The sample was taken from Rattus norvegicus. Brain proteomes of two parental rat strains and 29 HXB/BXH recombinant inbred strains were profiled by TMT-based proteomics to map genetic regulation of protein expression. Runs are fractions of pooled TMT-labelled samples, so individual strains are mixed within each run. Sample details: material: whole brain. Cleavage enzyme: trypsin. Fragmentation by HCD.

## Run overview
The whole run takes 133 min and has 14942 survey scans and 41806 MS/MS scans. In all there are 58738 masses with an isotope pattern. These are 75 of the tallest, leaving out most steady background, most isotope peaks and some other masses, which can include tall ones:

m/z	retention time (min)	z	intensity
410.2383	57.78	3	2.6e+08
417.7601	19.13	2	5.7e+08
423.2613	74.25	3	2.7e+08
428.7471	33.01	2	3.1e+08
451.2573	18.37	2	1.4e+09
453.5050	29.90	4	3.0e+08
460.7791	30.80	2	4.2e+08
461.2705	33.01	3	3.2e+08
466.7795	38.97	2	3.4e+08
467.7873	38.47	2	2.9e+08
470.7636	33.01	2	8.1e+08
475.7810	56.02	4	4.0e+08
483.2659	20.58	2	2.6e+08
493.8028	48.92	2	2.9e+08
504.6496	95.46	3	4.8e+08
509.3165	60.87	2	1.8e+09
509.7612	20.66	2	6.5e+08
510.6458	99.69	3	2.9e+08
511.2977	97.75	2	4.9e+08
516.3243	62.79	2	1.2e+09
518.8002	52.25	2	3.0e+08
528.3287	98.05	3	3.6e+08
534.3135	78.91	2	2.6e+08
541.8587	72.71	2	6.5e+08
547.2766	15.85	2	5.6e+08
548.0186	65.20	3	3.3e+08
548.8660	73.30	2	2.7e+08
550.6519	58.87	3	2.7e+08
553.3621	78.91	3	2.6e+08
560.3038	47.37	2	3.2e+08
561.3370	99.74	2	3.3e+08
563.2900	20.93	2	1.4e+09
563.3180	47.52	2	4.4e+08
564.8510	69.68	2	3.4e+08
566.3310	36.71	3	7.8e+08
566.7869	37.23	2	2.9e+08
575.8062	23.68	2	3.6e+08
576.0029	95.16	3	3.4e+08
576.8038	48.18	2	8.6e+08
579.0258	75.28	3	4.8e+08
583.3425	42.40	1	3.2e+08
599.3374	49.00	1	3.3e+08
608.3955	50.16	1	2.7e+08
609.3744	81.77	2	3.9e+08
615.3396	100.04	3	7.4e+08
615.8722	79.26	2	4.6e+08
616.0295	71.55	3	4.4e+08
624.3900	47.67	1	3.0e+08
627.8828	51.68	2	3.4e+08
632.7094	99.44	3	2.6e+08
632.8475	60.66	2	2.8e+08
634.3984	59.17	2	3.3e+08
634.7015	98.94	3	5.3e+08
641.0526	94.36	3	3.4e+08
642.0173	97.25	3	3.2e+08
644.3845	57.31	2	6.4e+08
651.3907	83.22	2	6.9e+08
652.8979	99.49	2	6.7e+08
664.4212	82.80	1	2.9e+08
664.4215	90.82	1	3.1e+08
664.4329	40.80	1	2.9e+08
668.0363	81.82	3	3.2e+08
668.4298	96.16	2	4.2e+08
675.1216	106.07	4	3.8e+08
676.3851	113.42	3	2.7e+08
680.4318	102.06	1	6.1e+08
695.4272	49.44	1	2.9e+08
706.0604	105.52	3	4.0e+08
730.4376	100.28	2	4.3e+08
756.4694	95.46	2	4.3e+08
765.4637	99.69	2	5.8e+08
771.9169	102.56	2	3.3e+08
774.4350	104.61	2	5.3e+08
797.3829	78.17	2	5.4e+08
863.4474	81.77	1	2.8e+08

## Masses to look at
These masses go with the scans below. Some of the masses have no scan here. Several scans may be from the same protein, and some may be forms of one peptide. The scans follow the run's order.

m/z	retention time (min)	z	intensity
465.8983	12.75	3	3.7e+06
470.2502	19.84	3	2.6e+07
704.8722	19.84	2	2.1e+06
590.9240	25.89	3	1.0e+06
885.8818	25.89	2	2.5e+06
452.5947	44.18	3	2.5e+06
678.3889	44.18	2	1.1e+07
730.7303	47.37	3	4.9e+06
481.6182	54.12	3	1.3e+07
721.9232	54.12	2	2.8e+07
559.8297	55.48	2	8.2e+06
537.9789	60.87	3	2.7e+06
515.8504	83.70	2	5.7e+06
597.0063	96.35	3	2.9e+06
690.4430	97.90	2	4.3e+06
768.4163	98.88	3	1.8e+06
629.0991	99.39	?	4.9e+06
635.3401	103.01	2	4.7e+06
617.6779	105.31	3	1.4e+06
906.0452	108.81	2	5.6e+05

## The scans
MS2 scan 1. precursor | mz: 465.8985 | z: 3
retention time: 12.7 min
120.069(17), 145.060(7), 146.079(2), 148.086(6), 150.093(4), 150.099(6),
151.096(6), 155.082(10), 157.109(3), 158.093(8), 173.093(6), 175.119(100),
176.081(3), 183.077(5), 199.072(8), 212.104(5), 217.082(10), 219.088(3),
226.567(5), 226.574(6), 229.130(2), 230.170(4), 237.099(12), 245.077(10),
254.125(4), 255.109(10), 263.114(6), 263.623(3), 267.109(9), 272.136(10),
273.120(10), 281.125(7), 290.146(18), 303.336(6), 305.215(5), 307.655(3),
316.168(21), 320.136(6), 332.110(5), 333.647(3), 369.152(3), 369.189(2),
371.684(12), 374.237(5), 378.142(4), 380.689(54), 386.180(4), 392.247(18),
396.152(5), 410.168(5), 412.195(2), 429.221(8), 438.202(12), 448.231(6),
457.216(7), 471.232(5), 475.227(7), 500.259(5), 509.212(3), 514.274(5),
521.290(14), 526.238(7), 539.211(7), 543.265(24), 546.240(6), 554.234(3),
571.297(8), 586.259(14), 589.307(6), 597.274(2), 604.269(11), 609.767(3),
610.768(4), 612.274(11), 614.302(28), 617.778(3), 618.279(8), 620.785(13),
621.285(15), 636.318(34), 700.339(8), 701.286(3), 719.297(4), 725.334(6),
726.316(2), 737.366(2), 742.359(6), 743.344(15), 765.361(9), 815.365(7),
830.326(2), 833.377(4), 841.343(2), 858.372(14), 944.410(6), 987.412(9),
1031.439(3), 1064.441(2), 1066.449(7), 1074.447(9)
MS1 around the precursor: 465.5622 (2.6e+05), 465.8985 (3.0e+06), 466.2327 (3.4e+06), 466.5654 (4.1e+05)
Assigned peaks: y1 +R at 175.119, y2 +D at 290.146, y5^2 +ANR at 316.168, y6^2 +E at 380.689, y7^2 +D at 438.202, b1 +(+304.21)-S at 392.247, b2 +E at 521.290, b3 +D at 636.318, b4 +E at 765.361, y1-H2O at 157.109, y1-NH3 at 158.093, y2-H2O at 272.136, y2-NH3 at 273.120, y3-NH3 at 429.221, y4-NH3 at 543.265, y5-NH3 at 614.302, y5-NH3^2 at 307.655, y6-H2O at 742.359, y6-NH3 at 743.344, y6-H2O^2 at 371.684, y7-NH3 at 858.372, y8-NH3 at 987.412, a4 at 737.366, ED-CO internal at 217.082, ED internal at 245.077, NRD internal at 386.180, ANRD internal at 457.216, EANR internal at 471.232, tag ion at 305.215
Suggested sequence: (+304.21)-SEDEANRDR (95%)
Protein: Heat shock-related 70 kDa protein 2 (Hspa2, P14659)

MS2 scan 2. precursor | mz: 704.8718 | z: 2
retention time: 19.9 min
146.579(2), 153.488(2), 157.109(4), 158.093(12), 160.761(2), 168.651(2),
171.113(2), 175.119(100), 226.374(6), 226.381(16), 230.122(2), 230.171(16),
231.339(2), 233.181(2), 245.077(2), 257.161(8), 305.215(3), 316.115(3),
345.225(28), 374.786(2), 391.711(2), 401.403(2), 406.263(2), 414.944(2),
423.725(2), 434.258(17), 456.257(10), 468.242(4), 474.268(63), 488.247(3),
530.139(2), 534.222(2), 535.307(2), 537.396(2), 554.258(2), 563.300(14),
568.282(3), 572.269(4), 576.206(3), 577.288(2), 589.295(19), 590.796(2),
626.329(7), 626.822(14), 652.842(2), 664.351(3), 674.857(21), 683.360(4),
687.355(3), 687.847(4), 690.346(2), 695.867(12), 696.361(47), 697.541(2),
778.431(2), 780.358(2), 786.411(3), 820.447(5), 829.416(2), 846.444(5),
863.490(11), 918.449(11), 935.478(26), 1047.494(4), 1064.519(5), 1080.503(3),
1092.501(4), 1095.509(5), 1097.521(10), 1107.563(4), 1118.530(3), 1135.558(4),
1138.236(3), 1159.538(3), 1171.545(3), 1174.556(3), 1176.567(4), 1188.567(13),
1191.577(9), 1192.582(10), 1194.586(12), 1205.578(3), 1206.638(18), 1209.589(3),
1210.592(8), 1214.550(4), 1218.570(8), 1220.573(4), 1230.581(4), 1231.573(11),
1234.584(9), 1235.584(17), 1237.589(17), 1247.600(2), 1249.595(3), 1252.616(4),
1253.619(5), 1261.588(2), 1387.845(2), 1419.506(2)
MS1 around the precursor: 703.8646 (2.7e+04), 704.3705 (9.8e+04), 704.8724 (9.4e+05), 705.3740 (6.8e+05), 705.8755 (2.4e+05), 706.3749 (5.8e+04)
Assigned peaks: y1 +R at 175.119, y3 +AV at 345.225, y4 +E at 474.268, y5 +D at 589.295, y7 +TR at 846.444, y7^2 at 423.725, y8^2 +E at 488.247, b1 +(+304.21)-E at 434.258, b2 +E at 563.300, b3 +T at 664.351, b4 +R at 820.447, b5 +D at 935.478, b5^2 at 468.242, b6 +E at 1064.519, b7 +A at 1135.558, b7^2 at 568.282, y1-H2O at 157.109, y1-NH3 at 158.093, y2-NH3 at 257.161, y4-H2O at 456.257, y5-NH3 at 572.269, y7-NH3 at 829.416, b5-NH3 at 918.449, b6-NH3 at 1047.494, b7-NH3 at 1118.530, a1 at 406.263, a2 at 535.307, a7 at 1107.563, prec-H2O^2 at 695.867, prec-NH3^2 at 696.361, AV internal at 171.113, DE internal at 245.077, DEA internal at 316.115, tag ion at 305.215
Suggested sequence: (+304.21)-EETRDEAVR (95%)
Protein: Retinaldehyde-binding protein 1 (Rlbp1, A6JC48)

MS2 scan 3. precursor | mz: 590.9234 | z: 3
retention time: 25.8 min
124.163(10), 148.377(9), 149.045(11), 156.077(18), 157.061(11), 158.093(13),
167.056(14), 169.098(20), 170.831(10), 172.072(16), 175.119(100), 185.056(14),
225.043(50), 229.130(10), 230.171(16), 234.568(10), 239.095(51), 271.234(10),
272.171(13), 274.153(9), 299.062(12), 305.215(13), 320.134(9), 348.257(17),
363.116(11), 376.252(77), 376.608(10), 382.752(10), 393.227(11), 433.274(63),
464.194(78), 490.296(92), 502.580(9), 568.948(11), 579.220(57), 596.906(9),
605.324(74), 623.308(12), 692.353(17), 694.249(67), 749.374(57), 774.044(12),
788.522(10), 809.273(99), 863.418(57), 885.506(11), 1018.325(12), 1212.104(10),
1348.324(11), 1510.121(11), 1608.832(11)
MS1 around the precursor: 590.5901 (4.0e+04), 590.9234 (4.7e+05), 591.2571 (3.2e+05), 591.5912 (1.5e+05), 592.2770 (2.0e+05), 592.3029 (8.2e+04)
Assigned peaks: y1 +R at 175.119, y3 +C(+57.02)E at 464.194, y4 +D at 579.220, y5 +D at 694.249, y6 +D at 809.273, b1 +(+304.21)-A at 376.252, b2 +G at 433.274, b3 +G at 490.296, b4 +D at 605.324, b5 +S at 692.353, b6 +G at 749.374, b7 +N at 863.418, y1-NH3 at 158.093, a1 at 348.257, GN internal at 172.072, tag ion at 305.215
Suggested sequence: (+304.21)-AGGDSGNVDDDC(+57.02)ER (99%)
Protein: Ubiquitin carboxyl-terminal hydrolase 47 (Usp47, A0A8I6A571)

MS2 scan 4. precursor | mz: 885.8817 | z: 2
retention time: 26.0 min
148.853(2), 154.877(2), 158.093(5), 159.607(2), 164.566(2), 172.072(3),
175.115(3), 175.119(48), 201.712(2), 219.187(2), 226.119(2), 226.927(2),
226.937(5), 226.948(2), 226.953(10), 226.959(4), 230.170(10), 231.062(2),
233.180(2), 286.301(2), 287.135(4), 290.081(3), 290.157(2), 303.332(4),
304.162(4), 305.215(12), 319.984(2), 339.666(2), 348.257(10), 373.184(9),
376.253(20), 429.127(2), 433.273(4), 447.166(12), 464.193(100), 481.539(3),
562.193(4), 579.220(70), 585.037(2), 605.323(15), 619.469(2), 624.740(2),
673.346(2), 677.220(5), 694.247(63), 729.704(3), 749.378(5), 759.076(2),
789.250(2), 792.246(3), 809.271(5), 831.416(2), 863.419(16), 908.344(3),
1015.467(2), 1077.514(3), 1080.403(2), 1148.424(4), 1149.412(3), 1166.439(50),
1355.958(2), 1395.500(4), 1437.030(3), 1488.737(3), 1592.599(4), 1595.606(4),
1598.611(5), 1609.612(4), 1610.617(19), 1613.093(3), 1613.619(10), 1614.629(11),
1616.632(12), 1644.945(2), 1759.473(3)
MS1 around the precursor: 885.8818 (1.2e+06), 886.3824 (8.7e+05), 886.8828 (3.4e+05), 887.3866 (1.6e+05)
Same neutral mass as scan 3, in a different charge state and at about the same time. Recurring here: scan 3's b4, b6, b7, y1, y3, y4, y5 and y6.
Assigned peaks: y1 +R at 175.119, y2 +E at 304.162, y3 +C(+57.02) at 464.193, y4 +D at 579.220, y5 +D at 694.247, y6 +D at 809.271, y7 +V at 908.344, y10 +SGN at 1166.439, y13 +GGD at 1395.500, b1 +(+304.21)-A at 376.253, b2 +G at 433.273, b4 +GD at 605.323, b6 +SG at 749.378, b7 +N at 863.419, b9 +VD at 1077.514, y1-NH3 at 158.093, y2-NH3 at 287.135, y3-NH3 at 447.166, y4-NH3 at 562.193, y5-NH3 at 677.220, y6-NH3 at 792.246, y10-H2O at 1148.424, y10-NH3 at 1149.412, a1 at 348.257, GN internal at 172.072, DD internal at 231.062, C(+57.02)E internal at 290.081, tag ion at 305.215
Suggested sequence: (+304.21)-AGGDSGNVDDDC(+57.02)ER (99%)
Protein: Ubiquitin carboxyl-terminal hydrolase 47 (Usp47, A0A8I6A571)

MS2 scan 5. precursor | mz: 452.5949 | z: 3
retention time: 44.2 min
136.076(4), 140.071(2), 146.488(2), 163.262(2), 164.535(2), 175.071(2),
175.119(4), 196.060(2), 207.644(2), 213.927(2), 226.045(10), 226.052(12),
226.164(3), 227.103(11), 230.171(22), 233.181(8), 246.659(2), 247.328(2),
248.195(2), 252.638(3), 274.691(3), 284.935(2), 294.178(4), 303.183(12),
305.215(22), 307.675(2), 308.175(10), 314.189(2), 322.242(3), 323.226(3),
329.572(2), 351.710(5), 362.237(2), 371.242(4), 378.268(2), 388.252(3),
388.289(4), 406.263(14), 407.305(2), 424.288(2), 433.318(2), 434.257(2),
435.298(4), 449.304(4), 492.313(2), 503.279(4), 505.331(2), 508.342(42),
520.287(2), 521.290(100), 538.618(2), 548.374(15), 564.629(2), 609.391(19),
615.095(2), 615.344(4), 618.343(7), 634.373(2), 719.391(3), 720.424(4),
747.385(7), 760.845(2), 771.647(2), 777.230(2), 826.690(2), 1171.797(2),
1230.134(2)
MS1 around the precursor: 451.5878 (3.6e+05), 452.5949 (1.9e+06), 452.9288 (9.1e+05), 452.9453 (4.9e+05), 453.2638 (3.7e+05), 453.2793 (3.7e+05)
Assigned peaks: y1^2 +K(+304.21) at 226.164, y2 +G at 508.342, y3 +T at 609.391, b1 +(+304.21)-T at 406.263, b2 +D at 521.290, b3 +P at 618.343, b4 +E at 747.385, y4-H2O at 720.424, b2-H2O at 503.279, a1 at 378.268, a4 at 719.391, PE internal at 227.103, tag ion at 305.215
Suggested sequence: (+304.21)-TDPETGK(+304.21) (90%)
Protein: Glycerol-3-phosphate dehydrogenase, mitochondrial (Gpd2, P35571)

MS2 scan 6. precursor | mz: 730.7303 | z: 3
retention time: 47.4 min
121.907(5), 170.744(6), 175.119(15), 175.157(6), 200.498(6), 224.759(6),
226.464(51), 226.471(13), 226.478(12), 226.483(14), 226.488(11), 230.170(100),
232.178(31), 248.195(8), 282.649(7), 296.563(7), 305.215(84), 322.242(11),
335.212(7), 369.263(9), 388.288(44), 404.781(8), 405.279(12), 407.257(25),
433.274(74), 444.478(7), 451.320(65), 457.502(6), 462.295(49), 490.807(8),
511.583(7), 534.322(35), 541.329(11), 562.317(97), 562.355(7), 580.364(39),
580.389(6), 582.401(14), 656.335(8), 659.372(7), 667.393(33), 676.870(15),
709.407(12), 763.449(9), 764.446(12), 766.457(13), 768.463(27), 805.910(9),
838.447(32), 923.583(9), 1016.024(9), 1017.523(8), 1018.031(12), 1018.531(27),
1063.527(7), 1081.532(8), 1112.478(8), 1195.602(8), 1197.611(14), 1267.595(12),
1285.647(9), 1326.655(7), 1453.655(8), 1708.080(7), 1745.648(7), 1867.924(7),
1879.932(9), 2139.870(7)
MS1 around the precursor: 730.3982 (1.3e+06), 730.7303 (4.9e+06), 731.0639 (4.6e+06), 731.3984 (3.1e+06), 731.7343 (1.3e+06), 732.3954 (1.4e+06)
Assigned peaks: y1 +K(+304.21) at 451.320, y2 +E at 580.364, y3 +E at 709.407, y4 +E at 838.447, y6 +QD at 1081.532, y8 +GE at 1267.595, y10 +AD at 1453.655, b1^2 +(+304.21)-K(+304.21) at 369.263, b2^2 +A at 404.781, b3 +D at 923.583, b3^2 at 462.295, b4^2 +G at 490.807, b7^2 +EQD at 676.870, b9^2 +EE at 805.910, y2-H2O at 562.355, y6-H2O at 1063.527, tag ion at 305.215
Suggested sequence: (+304.21)-K(+304.21)ADGEQDEEEK(+304.21) (99%)
Protein: Cell division cycle and apoptosis regulator protein 1 (Ccar1, D4A2P1)

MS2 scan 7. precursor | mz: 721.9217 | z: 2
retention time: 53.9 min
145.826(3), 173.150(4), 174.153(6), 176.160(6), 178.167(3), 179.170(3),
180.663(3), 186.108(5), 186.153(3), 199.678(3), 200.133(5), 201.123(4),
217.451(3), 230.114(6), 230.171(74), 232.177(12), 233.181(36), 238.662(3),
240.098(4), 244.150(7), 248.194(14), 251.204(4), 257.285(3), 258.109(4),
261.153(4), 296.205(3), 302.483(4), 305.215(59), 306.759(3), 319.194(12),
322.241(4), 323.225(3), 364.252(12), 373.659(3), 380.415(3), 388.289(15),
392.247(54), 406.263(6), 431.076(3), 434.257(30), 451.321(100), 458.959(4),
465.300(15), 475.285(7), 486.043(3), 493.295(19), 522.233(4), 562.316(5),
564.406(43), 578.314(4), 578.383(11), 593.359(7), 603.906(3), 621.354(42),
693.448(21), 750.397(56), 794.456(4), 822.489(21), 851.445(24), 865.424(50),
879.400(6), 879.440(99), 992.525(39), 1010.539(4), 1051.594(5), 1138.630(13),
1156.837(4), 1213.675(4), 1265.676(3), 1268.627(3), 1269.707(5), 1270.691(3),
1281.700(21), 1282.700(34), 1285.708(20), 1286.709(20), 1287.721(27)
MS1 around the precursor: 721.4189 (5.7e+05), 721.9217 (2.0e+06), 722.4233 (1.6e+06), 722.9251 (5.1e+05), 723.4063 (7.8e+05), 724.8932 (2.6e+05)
Assigned peaks: y1 +K(+304.21) at 451.321, y2 +I at 564.406, y3 +E at 693.448, y4 +E at 822.489, y7 +TAG at 1051.594, b1 +(+304.21)-S at 392.247, b2 +T at 493.295, b4 +AG at 621.354, b5 +E at 750.397, b6 +E at 879.440, b7 +I at 992.525, b2-H2O at 475.285, a1 at 364.252, a2 at 465.300, a4 at 593.359, a6 at 851.445, TAG internal at 230.114, AGE-H2O internal at 240.098, AGE internal at 258.109, tag ion at 305.215
Suggested sequence: (+304.21)-STAGEEIK(+304.21) (85%); else something else (15%)
Protein: Regulator of ubiquitous kinase (Sh3kbp1, A6IPM1)

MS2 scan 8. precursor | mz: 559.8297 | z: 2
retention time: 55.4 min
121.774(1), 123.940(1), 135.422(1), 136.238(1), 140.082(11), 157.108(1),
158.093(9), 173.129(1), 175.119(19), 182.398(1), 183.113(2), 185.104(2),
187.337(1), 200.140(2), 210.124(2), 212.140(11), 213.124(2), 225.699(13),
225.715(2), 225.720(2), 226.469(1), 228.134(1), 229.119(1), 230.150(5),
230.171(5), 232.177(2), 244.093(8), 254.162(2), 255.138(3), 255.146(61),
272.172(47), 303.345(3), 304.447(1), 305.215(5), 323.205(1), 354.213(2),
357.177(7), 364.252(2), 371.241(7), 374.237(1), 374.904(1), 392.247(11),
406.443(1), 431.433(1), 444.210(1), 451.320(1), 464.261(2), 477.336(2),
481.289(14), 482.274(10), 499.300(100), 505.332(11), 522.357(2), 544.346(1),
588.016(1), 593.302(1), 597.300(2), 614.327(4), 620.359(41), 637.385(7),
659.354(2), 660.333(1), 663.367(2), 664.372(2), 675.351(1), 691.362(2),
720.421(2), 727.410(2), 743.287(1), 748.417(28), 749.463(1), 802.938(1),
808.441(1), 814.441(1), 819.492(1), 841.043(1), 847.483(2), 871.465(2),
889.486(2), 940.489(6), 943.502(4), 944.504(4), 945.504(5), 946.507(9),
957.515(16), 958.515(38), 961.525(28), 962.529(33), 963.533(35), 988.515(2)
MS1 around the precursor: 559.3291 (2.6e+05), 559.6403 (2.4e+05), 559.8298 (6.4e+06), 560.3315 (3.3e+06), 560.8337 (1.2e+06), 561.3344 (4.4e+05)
Assigned peaks: y1 +R at 175.119, y2 +P at 272.172, y4 +LN at 499.300, y5 +D at 614.327, y6 +L at 727.410, b1 +(+304.21)-S at 392.247, b2 +L at 505.332, b3 +D at 620.359, b5 +LN at 847.483, y1-H2O at 157.108, y1-NH3 at 158.093, y2-H2O at 254.162, y2-NH3 at 255.146, y4-H2O at 481.289, y4-NH3 at 482.274, y5-NH3 at 597.300, a1 at 364.252, a2 at 477.336, a5 at 819.492, LN-CO internal at 200.140, LN internal at 228.134, LD internal at 229.119, tag ion at 305.215
Suggested sequence: (+304.21)-SLDLNPR (85%); else something else (15%)
Protein: Actin-like protein 9 (Actl9, Q6AY16)

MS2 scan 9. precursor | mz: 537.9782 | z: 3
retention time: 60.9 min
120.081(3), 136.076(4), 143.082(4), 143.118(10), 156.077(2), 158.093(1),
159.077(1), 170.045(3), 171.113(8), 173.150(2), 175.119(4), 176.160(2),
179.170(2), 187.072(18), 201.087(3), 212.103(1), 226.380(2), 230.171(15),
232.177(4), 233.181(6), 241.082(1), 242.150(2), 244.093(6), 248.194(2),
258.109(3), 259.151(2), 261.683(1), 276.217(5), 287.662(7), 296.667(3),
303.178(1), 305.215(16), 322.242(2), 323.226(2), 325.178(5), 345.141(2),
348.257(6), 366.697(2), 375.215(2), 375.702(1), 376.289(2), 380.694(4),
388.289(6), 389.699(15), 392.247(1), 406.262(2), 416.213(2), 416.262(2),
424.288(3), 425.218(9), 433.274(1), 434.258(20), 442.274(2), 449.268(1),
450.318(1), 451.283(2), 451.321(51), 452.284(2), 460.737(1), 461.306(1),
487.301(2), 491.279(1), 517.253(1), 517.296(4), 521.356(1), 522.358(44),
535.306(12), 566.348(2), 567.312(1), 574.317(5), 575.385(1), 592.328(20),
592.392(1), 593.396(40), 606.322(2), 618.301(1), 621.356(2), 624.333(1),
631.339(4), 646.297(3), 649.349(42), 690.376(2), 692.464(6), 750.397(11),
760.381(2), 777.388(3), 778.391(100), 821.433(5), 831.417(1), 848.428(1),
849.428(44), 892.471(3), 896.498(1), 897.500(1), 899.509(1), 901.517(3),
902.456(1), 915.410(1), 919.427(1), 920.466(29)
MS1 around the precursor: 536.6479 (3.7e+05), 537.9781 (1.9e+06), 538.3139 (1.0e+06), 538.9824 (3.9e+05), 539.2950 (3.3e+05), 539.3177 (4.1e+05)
Assigned peaks: y1 +K(+304.21) at 451.321, y2 +A at 522.358, y2^2 at 261.683, y3 +A at 593.396, y4 +V at 692.464, b1 +(+304.21)-E at 434.258, b2 +T at 535.306, b3 +G at 592.328, b4 +G at 649.349, b5 +E at 778.391, b6 +A at 849.428, b7 +A at 920.466, y3-H2O at 575.385, b2-H2O at 517.296, b3-H2O at 574.317, b4-H2O at 631.339, b5-H2O at 760.381, b6-H2O at 831.417, b7-H2O at 902.456, a1 at 406.262, a4 at 621.356, a5 at 750.397, a6 at 821.433, a7 at 892.471, AA internal at 143.082, AV-CO internal at 143.118, TG internal at 159.077, AV internal at 171.113, GE internal at 187.072, EA internal at 201.087, AAV internal at 242.150, GGE internal at 244.093, GEA internal at 258.109, TGGE internal at 345.141, tag ion at 305.215
Suggested sequence: (+304.21)-ETGGEAAVAAK(+304.21) (99%)
Protein: APC regulator of WNT signaling pathway 2 (Apc2, A0ABK0LAD0)

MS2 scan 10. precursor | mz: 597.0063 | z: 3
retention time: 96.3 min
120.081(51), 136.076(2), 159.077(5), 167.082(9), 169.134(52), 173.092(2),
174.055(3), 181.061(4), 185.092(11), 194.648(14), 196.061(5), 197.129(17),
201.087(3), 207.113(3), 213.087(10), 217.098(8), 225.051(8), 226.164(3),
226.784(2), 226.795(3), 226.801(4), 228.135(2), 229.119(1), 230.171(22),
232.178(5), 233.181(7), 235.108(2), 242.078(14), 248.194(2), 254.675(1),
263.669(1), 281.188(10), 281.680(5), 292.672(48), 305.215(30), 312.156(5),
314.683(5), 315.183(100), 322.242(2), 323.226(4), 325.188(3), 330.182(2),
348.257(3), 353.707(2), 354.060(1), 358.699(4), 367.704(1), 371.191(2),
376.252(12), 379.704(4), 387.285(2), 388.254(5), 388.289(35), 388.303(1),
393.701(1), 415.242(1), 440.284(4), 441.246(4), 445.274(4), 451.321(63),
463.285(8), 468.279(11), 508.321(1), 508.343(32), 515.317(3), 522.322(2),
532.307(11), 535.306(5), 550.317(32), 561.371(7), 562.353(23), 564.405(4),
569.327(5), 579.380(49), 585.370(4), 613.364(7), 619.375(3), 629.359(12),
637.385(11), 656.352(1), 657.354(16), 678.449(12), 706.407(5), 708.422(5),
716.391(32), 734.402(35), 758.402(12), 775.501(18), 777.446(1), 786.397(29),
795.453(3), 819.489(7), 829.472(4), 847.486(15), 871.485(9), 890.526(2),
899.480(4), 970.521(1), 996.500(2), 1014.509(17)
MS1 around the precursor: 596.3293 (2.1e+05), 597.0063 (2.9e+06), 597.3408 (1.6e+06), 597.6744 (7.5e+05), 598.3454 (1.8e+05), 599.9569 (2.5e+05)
Assigned peaks: y1 +K(+304.21) at 451.321, y1^2 at 226.164, y2 +G at 508.343, y2^2 at 254.675, y3 +E at 637.385, y4 +A at 708.422, y5 +S at 795.453, b1 +(+304.21)-A at 376.252, b2 +S at 463.285, b3 +S at 550.317, b5 +PS at 734.402, b6 +L at 847.486, y3-H2O at 619.375, y5-H2O at 777.446, b2-H2O at 445.274, b3-H2O at 532.307, b4-H2O at 629.359, b5-H2O at 716.391, b6-H2O at 829.472, a1 at 348.257, a3 at 522.322, a5 at 706.407, a6 at 819.489, Imm-F at 120.081, tag ion at 305.215
Suggested sequence: (+304.21)-ASSPSLFSAEGK(+304.21) (99%)
Protein: Regulator of ubiquitous kinase (Sh3kbp1, A6IPM1)

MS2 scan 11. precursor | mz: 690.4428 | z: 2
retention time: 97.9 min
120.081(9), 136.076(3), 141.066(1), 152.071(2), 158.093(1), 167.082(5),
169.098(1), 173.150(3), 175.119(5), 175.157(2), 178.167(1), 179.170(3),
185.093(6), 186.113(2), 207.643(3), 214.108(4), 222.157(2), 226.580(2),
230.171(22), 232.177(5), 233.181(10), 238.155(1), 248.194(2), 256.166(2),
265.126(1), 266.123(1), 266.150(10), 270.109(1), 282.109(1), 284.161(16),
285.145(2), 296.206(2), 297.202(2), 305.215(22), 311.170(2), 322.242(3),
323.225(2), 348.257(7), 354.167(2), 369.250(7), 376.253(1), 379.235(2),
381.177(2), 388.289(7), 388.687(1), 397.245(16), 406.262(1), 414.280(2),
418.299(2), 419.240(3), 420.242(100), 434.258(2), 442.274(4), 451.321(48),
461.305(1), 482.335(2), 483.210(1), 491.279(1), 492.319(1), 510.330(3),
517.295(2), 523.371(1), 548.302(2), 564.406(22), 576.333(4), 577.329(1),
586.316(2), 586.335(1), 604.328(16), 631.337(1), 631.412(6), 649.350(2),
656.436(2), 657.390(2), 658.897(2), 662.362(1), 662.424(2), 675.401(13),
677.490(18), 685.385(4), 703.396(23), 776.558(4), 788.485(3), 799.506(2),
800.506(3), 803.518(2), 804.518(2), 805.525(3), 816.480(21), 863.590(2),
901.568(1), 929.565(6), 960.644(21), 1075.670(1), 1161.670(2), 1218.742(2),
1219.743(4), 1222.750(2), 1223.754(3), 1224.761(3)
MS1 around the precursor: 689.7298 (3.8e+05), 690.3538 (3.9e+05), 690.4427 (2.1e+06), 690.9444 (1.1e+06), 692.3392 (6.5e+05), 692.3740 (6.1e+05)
Assigned peaks: y1 +K(+304.21) at 451.321, y2 +I at 564.406, y3 +L at 677.490, y4 +V at 776.558, y5 +S at 863.590, y6 +P at 960.644, b1 +(+304.21)-D at 420.242, b2 +P at 517.295, b3 +S at 604.328, b4 +V at 703.396, b5 +L at 816.480, b6 +I at 929.565, b3-H2O at 586.316, b4-H2O at 685.385, a3 at 576.333, a4 at 675.401, a5 at 788.485, a6 at 901.568, PS-H2O internal at 167.082, PS internal at 185.093, PSV-H2O internal at 266.150, PSV internal at 284.161, PSVL internal at 397.245, PSVLI internal at 510.330, tag ion at 305.215
Suggested sequence: (+304.21)-DPSVLIK(+304.21) (99%)
Protein: Cell division cycle and apoptosis regulator protein 1 (Ccar1, D4A2P1)

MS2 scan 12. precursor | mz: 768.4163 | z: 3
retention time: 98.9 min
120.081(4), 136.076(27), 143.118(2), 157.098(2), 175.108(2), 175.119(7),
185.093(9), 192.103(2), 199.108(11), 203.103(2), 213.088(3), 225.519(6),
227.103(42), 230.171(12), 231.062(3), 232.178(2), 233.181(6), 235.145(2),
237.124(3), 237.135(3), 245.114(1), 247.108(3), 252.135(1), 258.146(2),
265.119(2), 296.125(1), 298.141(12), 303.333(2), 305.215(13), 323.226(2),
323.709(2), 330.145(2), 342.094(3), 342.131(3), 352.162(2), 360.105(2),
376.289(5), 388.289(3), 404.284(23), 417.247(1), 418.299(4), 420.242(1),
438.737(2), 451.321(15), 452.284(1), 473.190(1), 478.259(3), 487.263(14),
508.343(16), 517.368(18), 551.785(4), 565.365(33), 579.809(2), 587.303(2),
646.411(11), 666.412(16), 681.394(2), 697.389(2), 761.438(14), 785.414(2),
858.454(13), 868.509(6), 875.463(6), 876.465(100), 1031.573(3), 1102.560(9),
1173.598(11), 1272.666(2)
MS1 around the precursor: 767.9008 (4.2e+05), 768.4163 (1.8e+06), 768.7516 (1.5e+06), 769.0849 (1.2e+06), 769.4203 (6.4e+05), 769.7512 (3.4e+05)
Assigned peaks: y1 +K(+304.21) at 451.321, y2 +G at 508.343, y3 +G at 565.365, y4 +T at 666.412, y6 +TT at 868.509, y7 +Y at 1031.573, b1 +(+304.21)-V at 404.284, b2 +I at 517.368, b3 +E at 646.411, b4 +D at 761.438, b5 +D at 876.465, b7 +PE at 1102.560, b8 +A at 1173.598, b9 +V at 1272.666, b5-H2O at 858.454, a1 at 376.289, TT-CO internal at 175.108, DP-CO internal at 185.093, PE-CO internal at 199.108, TT internal at 203.103, DP internal at 213.088, PE internal at 227.103, DD internal at 231.062, YT-CO internal at 237.124, YT-H2O internal at 247.108, YT internal at 265.119, PEA internal at 298.141, EDD-H2O internal at 342.094, DPE internal at 342.131, EDD internal at 360.105, IEDD internal at 473.190, Imm-Y at 136.076, tag ion at 305.215
Suggested sequence: (+304.21)-VIEDDPEAVYTTTGGK(+304.21) (99%)
Protein: Ephrin type-A receptor 7 (Epha7, P54759)

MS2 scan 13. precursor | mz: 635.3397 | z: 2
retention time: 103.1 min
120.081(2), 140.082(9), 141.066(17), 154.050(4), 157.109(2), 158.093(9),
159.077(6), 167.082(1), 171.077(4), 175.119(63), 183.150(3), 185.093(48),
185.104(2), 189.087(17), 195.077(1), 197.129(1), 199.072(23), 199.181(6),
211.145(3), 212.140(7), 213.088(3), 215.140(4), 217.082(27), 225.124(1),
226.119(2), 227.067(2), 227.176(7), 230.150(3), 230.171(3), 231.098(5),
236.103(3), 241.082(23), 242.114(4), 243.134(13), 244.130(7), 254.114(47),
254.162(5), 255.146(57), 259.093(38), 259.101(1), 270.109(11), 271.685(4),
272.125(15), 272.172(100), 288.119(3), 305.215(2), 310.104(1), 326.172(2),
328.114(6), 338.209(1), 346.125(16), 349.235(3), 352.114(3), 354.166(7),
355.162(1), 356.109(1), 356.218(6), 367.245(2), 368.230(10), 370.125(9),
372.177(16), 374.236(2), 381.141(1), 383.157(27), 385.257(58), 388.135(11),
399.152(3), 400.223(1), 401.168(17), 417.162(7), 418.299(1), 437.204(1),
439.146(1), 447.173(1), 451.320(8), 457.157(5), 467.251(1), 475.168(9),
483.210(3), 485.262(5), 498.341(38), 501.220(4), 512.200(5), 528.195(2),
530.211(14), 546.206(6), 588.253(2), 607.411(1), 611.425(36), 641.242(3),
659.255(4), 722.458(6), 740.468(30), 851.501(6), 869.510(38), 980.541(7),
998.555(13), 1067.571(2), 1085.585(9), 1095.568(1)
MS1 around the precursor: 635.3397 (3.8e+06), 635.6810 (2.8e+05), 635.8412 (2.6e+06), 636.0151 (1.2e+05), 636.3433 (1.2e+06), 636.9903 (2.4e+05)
Assigned peaks: y1 +R at 175.119, y2 +P at 272.172, y3 +L at 385.257, y4 +L at 498.341, y5 +L at 611.425, y6 +E at 740.468, y7 +E at 869.510, y8 +E at 998.555, y9 +S at 1085.585, b2 +(+42.01)-AA at 185.093, b3 +S at 272.125, b4 +E at 401.168, b5 +E at 530.211, b6 +E at 659.255, b10 at 1095.568, y1-H2O at 157.109, y1-NH3 at 158.093, y2-H2O at 254.162, y2-NH3 at 255.146, y3-H2O at 367.245, y3-NH3 at 368.230, y6-H2O at 722.458, y7-H2O at 851.501, y8-H2O at 980.541, y9-H2O at 1067.571, b2-H2O at 167.082, b3-H2O at 254.114, b4-H2O at 383.157, b5-H2O at 512.200, b6-H2O at 641.242, a3 at 244.130, AS-H2O internal at 141.066, AS internal at 159.077, LP-CO internal at 183.150, SE-CO internal at 189.087, SE-H2O internal at 199.072, LL-CO internal at 199.181, LP internal at 211.145, EL-CO internal at 215.140, SE internal at 217.082, EL-H2O internal at 225.124, LL internal at 227.176, EE-CO internal at 231.098, EE-H2O internal at 241.082, EL internal at 243.134, EE internal at 259.093, ASE-H2O internal at 270.109, ASE internal at 288.119, SEE-H2O internal at 328.114, ELL-H2O internal at 338.209, SEE internal at 346.125, EEL-H2O internal at 354.166, ELL internal at 356.218, EEE-H2O internal at 370.125, EEL internal at 372.177, EEE internal at 388.135, ASEE internal at 417.162, SEEE internal at 475.168, EELL internal at 485.262, EEEL internal at 501.220
Suggested sequence: (+42.01)-AASEEELLLPR (99%)
Protein: Immunoglobulin-binding protein 1 (Igbp1, O08836)

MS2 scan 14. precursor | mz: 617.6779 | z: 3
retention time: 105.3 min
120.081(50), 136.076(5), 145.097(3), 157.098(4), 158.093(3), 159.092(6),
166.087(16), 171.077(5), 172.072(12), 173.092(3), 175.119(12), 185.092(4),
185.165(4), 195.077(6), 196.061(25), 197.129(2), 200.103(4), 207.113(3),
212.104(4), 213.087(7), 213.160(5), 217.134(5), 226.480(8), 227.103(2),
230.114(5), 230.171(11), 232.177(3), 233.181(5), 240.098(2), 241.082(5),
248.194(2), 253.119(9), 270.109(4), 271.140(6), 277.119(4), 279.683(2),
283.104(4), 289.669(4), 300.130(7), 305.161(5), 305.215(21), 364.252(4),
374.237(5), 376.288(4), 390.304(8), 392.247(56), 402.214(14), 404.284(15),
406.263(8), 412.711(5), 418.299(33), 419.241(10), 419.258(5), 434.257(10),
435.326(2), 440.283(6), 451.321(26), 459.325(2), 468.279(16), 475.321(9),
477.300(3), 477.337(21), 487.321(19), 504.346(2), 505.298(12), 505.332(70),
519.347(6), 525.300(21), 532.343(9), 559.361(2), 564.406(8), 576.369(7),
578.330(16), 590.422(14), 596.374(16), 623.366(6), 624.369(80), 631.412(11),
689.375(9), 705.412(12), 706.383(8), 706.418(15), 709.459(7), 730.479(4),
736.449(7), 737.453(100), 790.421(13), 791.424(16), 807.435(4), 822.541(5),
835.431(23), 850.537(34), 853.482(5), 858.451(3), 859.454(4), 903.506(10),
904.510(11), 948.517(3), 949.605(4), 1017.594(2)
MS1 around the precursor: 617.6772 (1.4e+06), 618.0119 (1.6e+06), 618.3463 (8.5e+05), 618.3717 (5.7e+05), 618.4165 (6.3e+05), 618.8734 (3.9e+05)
Assigned peaks: y1 +R at 175.119, y3 +PF at 419.241, y6 +AAQ at 689.375, y7 +T at 790.421, y8 +I at 903.506, b1 +(+304.21)-I at 418.299, b2 +C(+57.02) at 578.330, b3 +Q at 706.383, b4 +E at 835.431, b5 +I at 948.517, y1-NH3 at 158.093, y2-NH3 at 305.161, y3-NH3 at 402.214, a1 at 390.304, a4 at 807.435, Imm-F at 120.081, tag ion at 305.215, y8 isotope at 904.510
Suggested sequence: (+304.21)-IC(+57.02)QEIITAAQPFR (99%)
Protein: Threonine--tRNA ligase, mitochondrial (Tars2, Q68FW7)

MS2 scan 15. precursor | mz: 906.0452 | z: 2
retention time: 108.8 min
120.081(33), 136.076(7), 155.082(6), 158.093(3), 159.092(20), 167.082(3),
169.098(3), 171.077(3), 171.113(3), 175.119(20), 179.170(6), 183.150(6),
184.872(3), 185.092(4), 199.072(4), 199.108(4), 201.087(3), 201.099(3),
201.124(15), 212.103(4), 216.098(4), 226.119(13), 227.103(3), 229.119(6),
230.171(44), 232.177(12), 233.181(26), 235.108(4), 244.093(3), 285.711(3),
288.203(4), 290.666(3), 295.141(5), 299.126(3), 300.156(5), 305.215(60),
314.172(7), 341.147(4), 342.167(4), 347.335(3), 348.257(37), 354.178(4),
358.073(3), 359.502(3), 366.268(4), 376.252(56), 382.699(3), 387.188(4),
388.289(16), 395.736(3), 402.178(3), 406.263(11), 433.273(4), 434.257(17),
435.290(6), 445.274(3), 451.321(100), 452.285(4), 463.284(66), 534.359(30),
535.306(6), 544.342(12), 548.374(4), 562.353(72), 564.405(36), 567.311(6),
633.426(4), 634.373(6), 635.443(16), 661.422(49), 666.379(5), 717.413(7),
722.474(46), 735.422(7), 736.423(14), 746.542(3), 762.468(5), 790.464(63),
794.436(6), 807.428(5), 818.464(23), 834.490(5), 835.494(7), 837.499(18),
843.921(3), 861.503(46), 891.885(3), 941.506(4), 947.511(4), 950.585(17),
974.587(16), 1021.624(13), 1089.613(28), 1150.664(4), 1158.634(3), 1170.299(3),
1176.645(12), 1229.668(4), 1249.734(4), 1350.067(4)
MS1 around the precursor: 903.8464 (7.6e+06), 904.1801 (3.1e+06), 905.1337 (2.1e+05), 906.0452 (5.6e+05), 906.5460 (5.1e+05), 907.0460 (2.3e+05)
Assigned peaks: y1 +K(+304.21) at 451.321, y2 +L at 564.405, y3 +A at 635.443, y4 +S at 722.474, y5 +D at 837.499, y6 +L at 950.585, y7 +A at 1021.624, y8 +E at 1150.664, y9 +V at 1249.734, b1 +(+304.21)-A at 376.252, b2 +S at 463.284, b3 +V at 562.353, b4 +V at 661.422, b5 +E at 790.464, b6 +A at 861.503, b7 +L at 974.587, b8 +D at 1089.613, b9 +S at 1176.645, b2-H2O at 445.274, b3-H2O at 544.342, b9-H2O at 1158.634, b10-H2O at 1229.668, a1 at 348.257, a2 at 435.290, a3 at 534.359, a4 at 633.426, a5 at 762.468, EA internal at 201.087, VE-CO internal at 201.124, VE internal at 229.119, VEA internal at 300.156, EAL internal at 314.172, ALDS internal at 387.188, tag ion at 305.215
Suggested sequence: (+304.21)-ASVVEALDSALK(+304.21) (99%)
Protein: Sorbin and SH3 domain-containing protein 2 (Sorbs2, O35413)

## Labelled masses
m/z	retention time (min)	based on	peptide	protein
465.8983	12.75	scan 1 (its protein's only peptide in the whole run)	(+304.21)-SEDEANRDR	Hspa2 (rests on one peptide)
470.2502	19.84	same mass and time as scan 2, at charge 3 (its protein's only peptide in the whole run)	(+304.21)-EETRDEAVR	Rlbp1 (rests on one peptide)
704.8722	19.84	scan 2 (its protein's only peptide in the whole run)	(+304.21)-EETRDEAVR	Rlbp1 (rests on one peptide)
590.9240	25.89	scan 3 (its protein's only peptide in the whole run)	(+304.21)-AGGDSGNVDDDC(+57.02)ER	Usp47 (rests on one peptide)
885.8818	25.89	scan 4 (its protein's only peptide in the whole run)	(+304.21)-AGGDSGNVDDDC(+57.02)ER	Usp47 (rests on one peptide)
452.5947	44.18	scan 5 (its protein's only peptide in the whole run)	(+304.21)-TDPETGK(+304.21)	Gpd2 (rests on one peptide)
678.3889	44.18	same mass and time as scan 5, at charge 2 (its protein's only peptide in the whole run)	(+304.21)-TDPETGK(+304.21)	Gpd2 (rests on one peptide)
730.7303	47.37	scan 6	(+304.21)-K(+304.21)ADGEQDEEEK(+304.21)	Ccar1
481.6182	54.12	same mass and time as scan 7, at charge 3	(+304.21)-STAGEEIK(+304.21)	Sh3kbp1
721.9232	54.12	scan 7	(+304.21)-STAGEEIK(+304.21)	Sh3kbp1
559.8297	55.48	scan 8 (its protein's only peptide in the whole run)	(+304.21)-SLDLNPR	Actl9 (rests on one peptide)
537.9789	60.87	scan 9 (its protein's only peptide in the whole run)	(+304.21)-ETGGEAAVAAK(+304.21)	Apc2 (rests on one peptide)
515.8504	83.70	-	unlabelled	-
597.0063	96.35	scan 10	(+304.21)-ASSPSLFSAEGK(+304.21)	Sh3kbp1
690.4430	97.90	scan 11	(+304.21)-DPSVLIK(+304.21)	Ccar1
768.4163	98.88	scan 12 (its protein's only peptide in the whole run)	(+304.21)-VIEDDPEAVYTTTGGK(+304.21)	Epha7 (rests on one peptide)
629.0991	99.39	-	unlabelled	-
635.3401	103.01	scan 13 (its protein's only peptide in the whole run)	(+42.01)-AASEEELLLPR	Igbp1 (rests on one peptide)
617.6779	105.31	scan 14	(+304.21)-IC(+57.02)QEIITAAQPFR	Tars2
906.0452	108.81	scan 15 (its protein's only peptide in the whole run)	(+304.21)-ASVVEALDSALK(+304.21)	Sorbs2 (rests on one peptide)

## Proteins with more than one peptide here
- Scans 6 and 11: 2 peptides of Cell division cycle and apoptosis regulator protein 1 (Ccar1, D4A2P1). These scans cover residues 513-519 and 604-614 of its 1157 residues.
- Scans 7 and 10: 2 peptides of Regulator of ubiquitous kinase (Sh3kbp1, A6IPM1). These scans cover residues 9-16 and 588-599 of its 668 residues.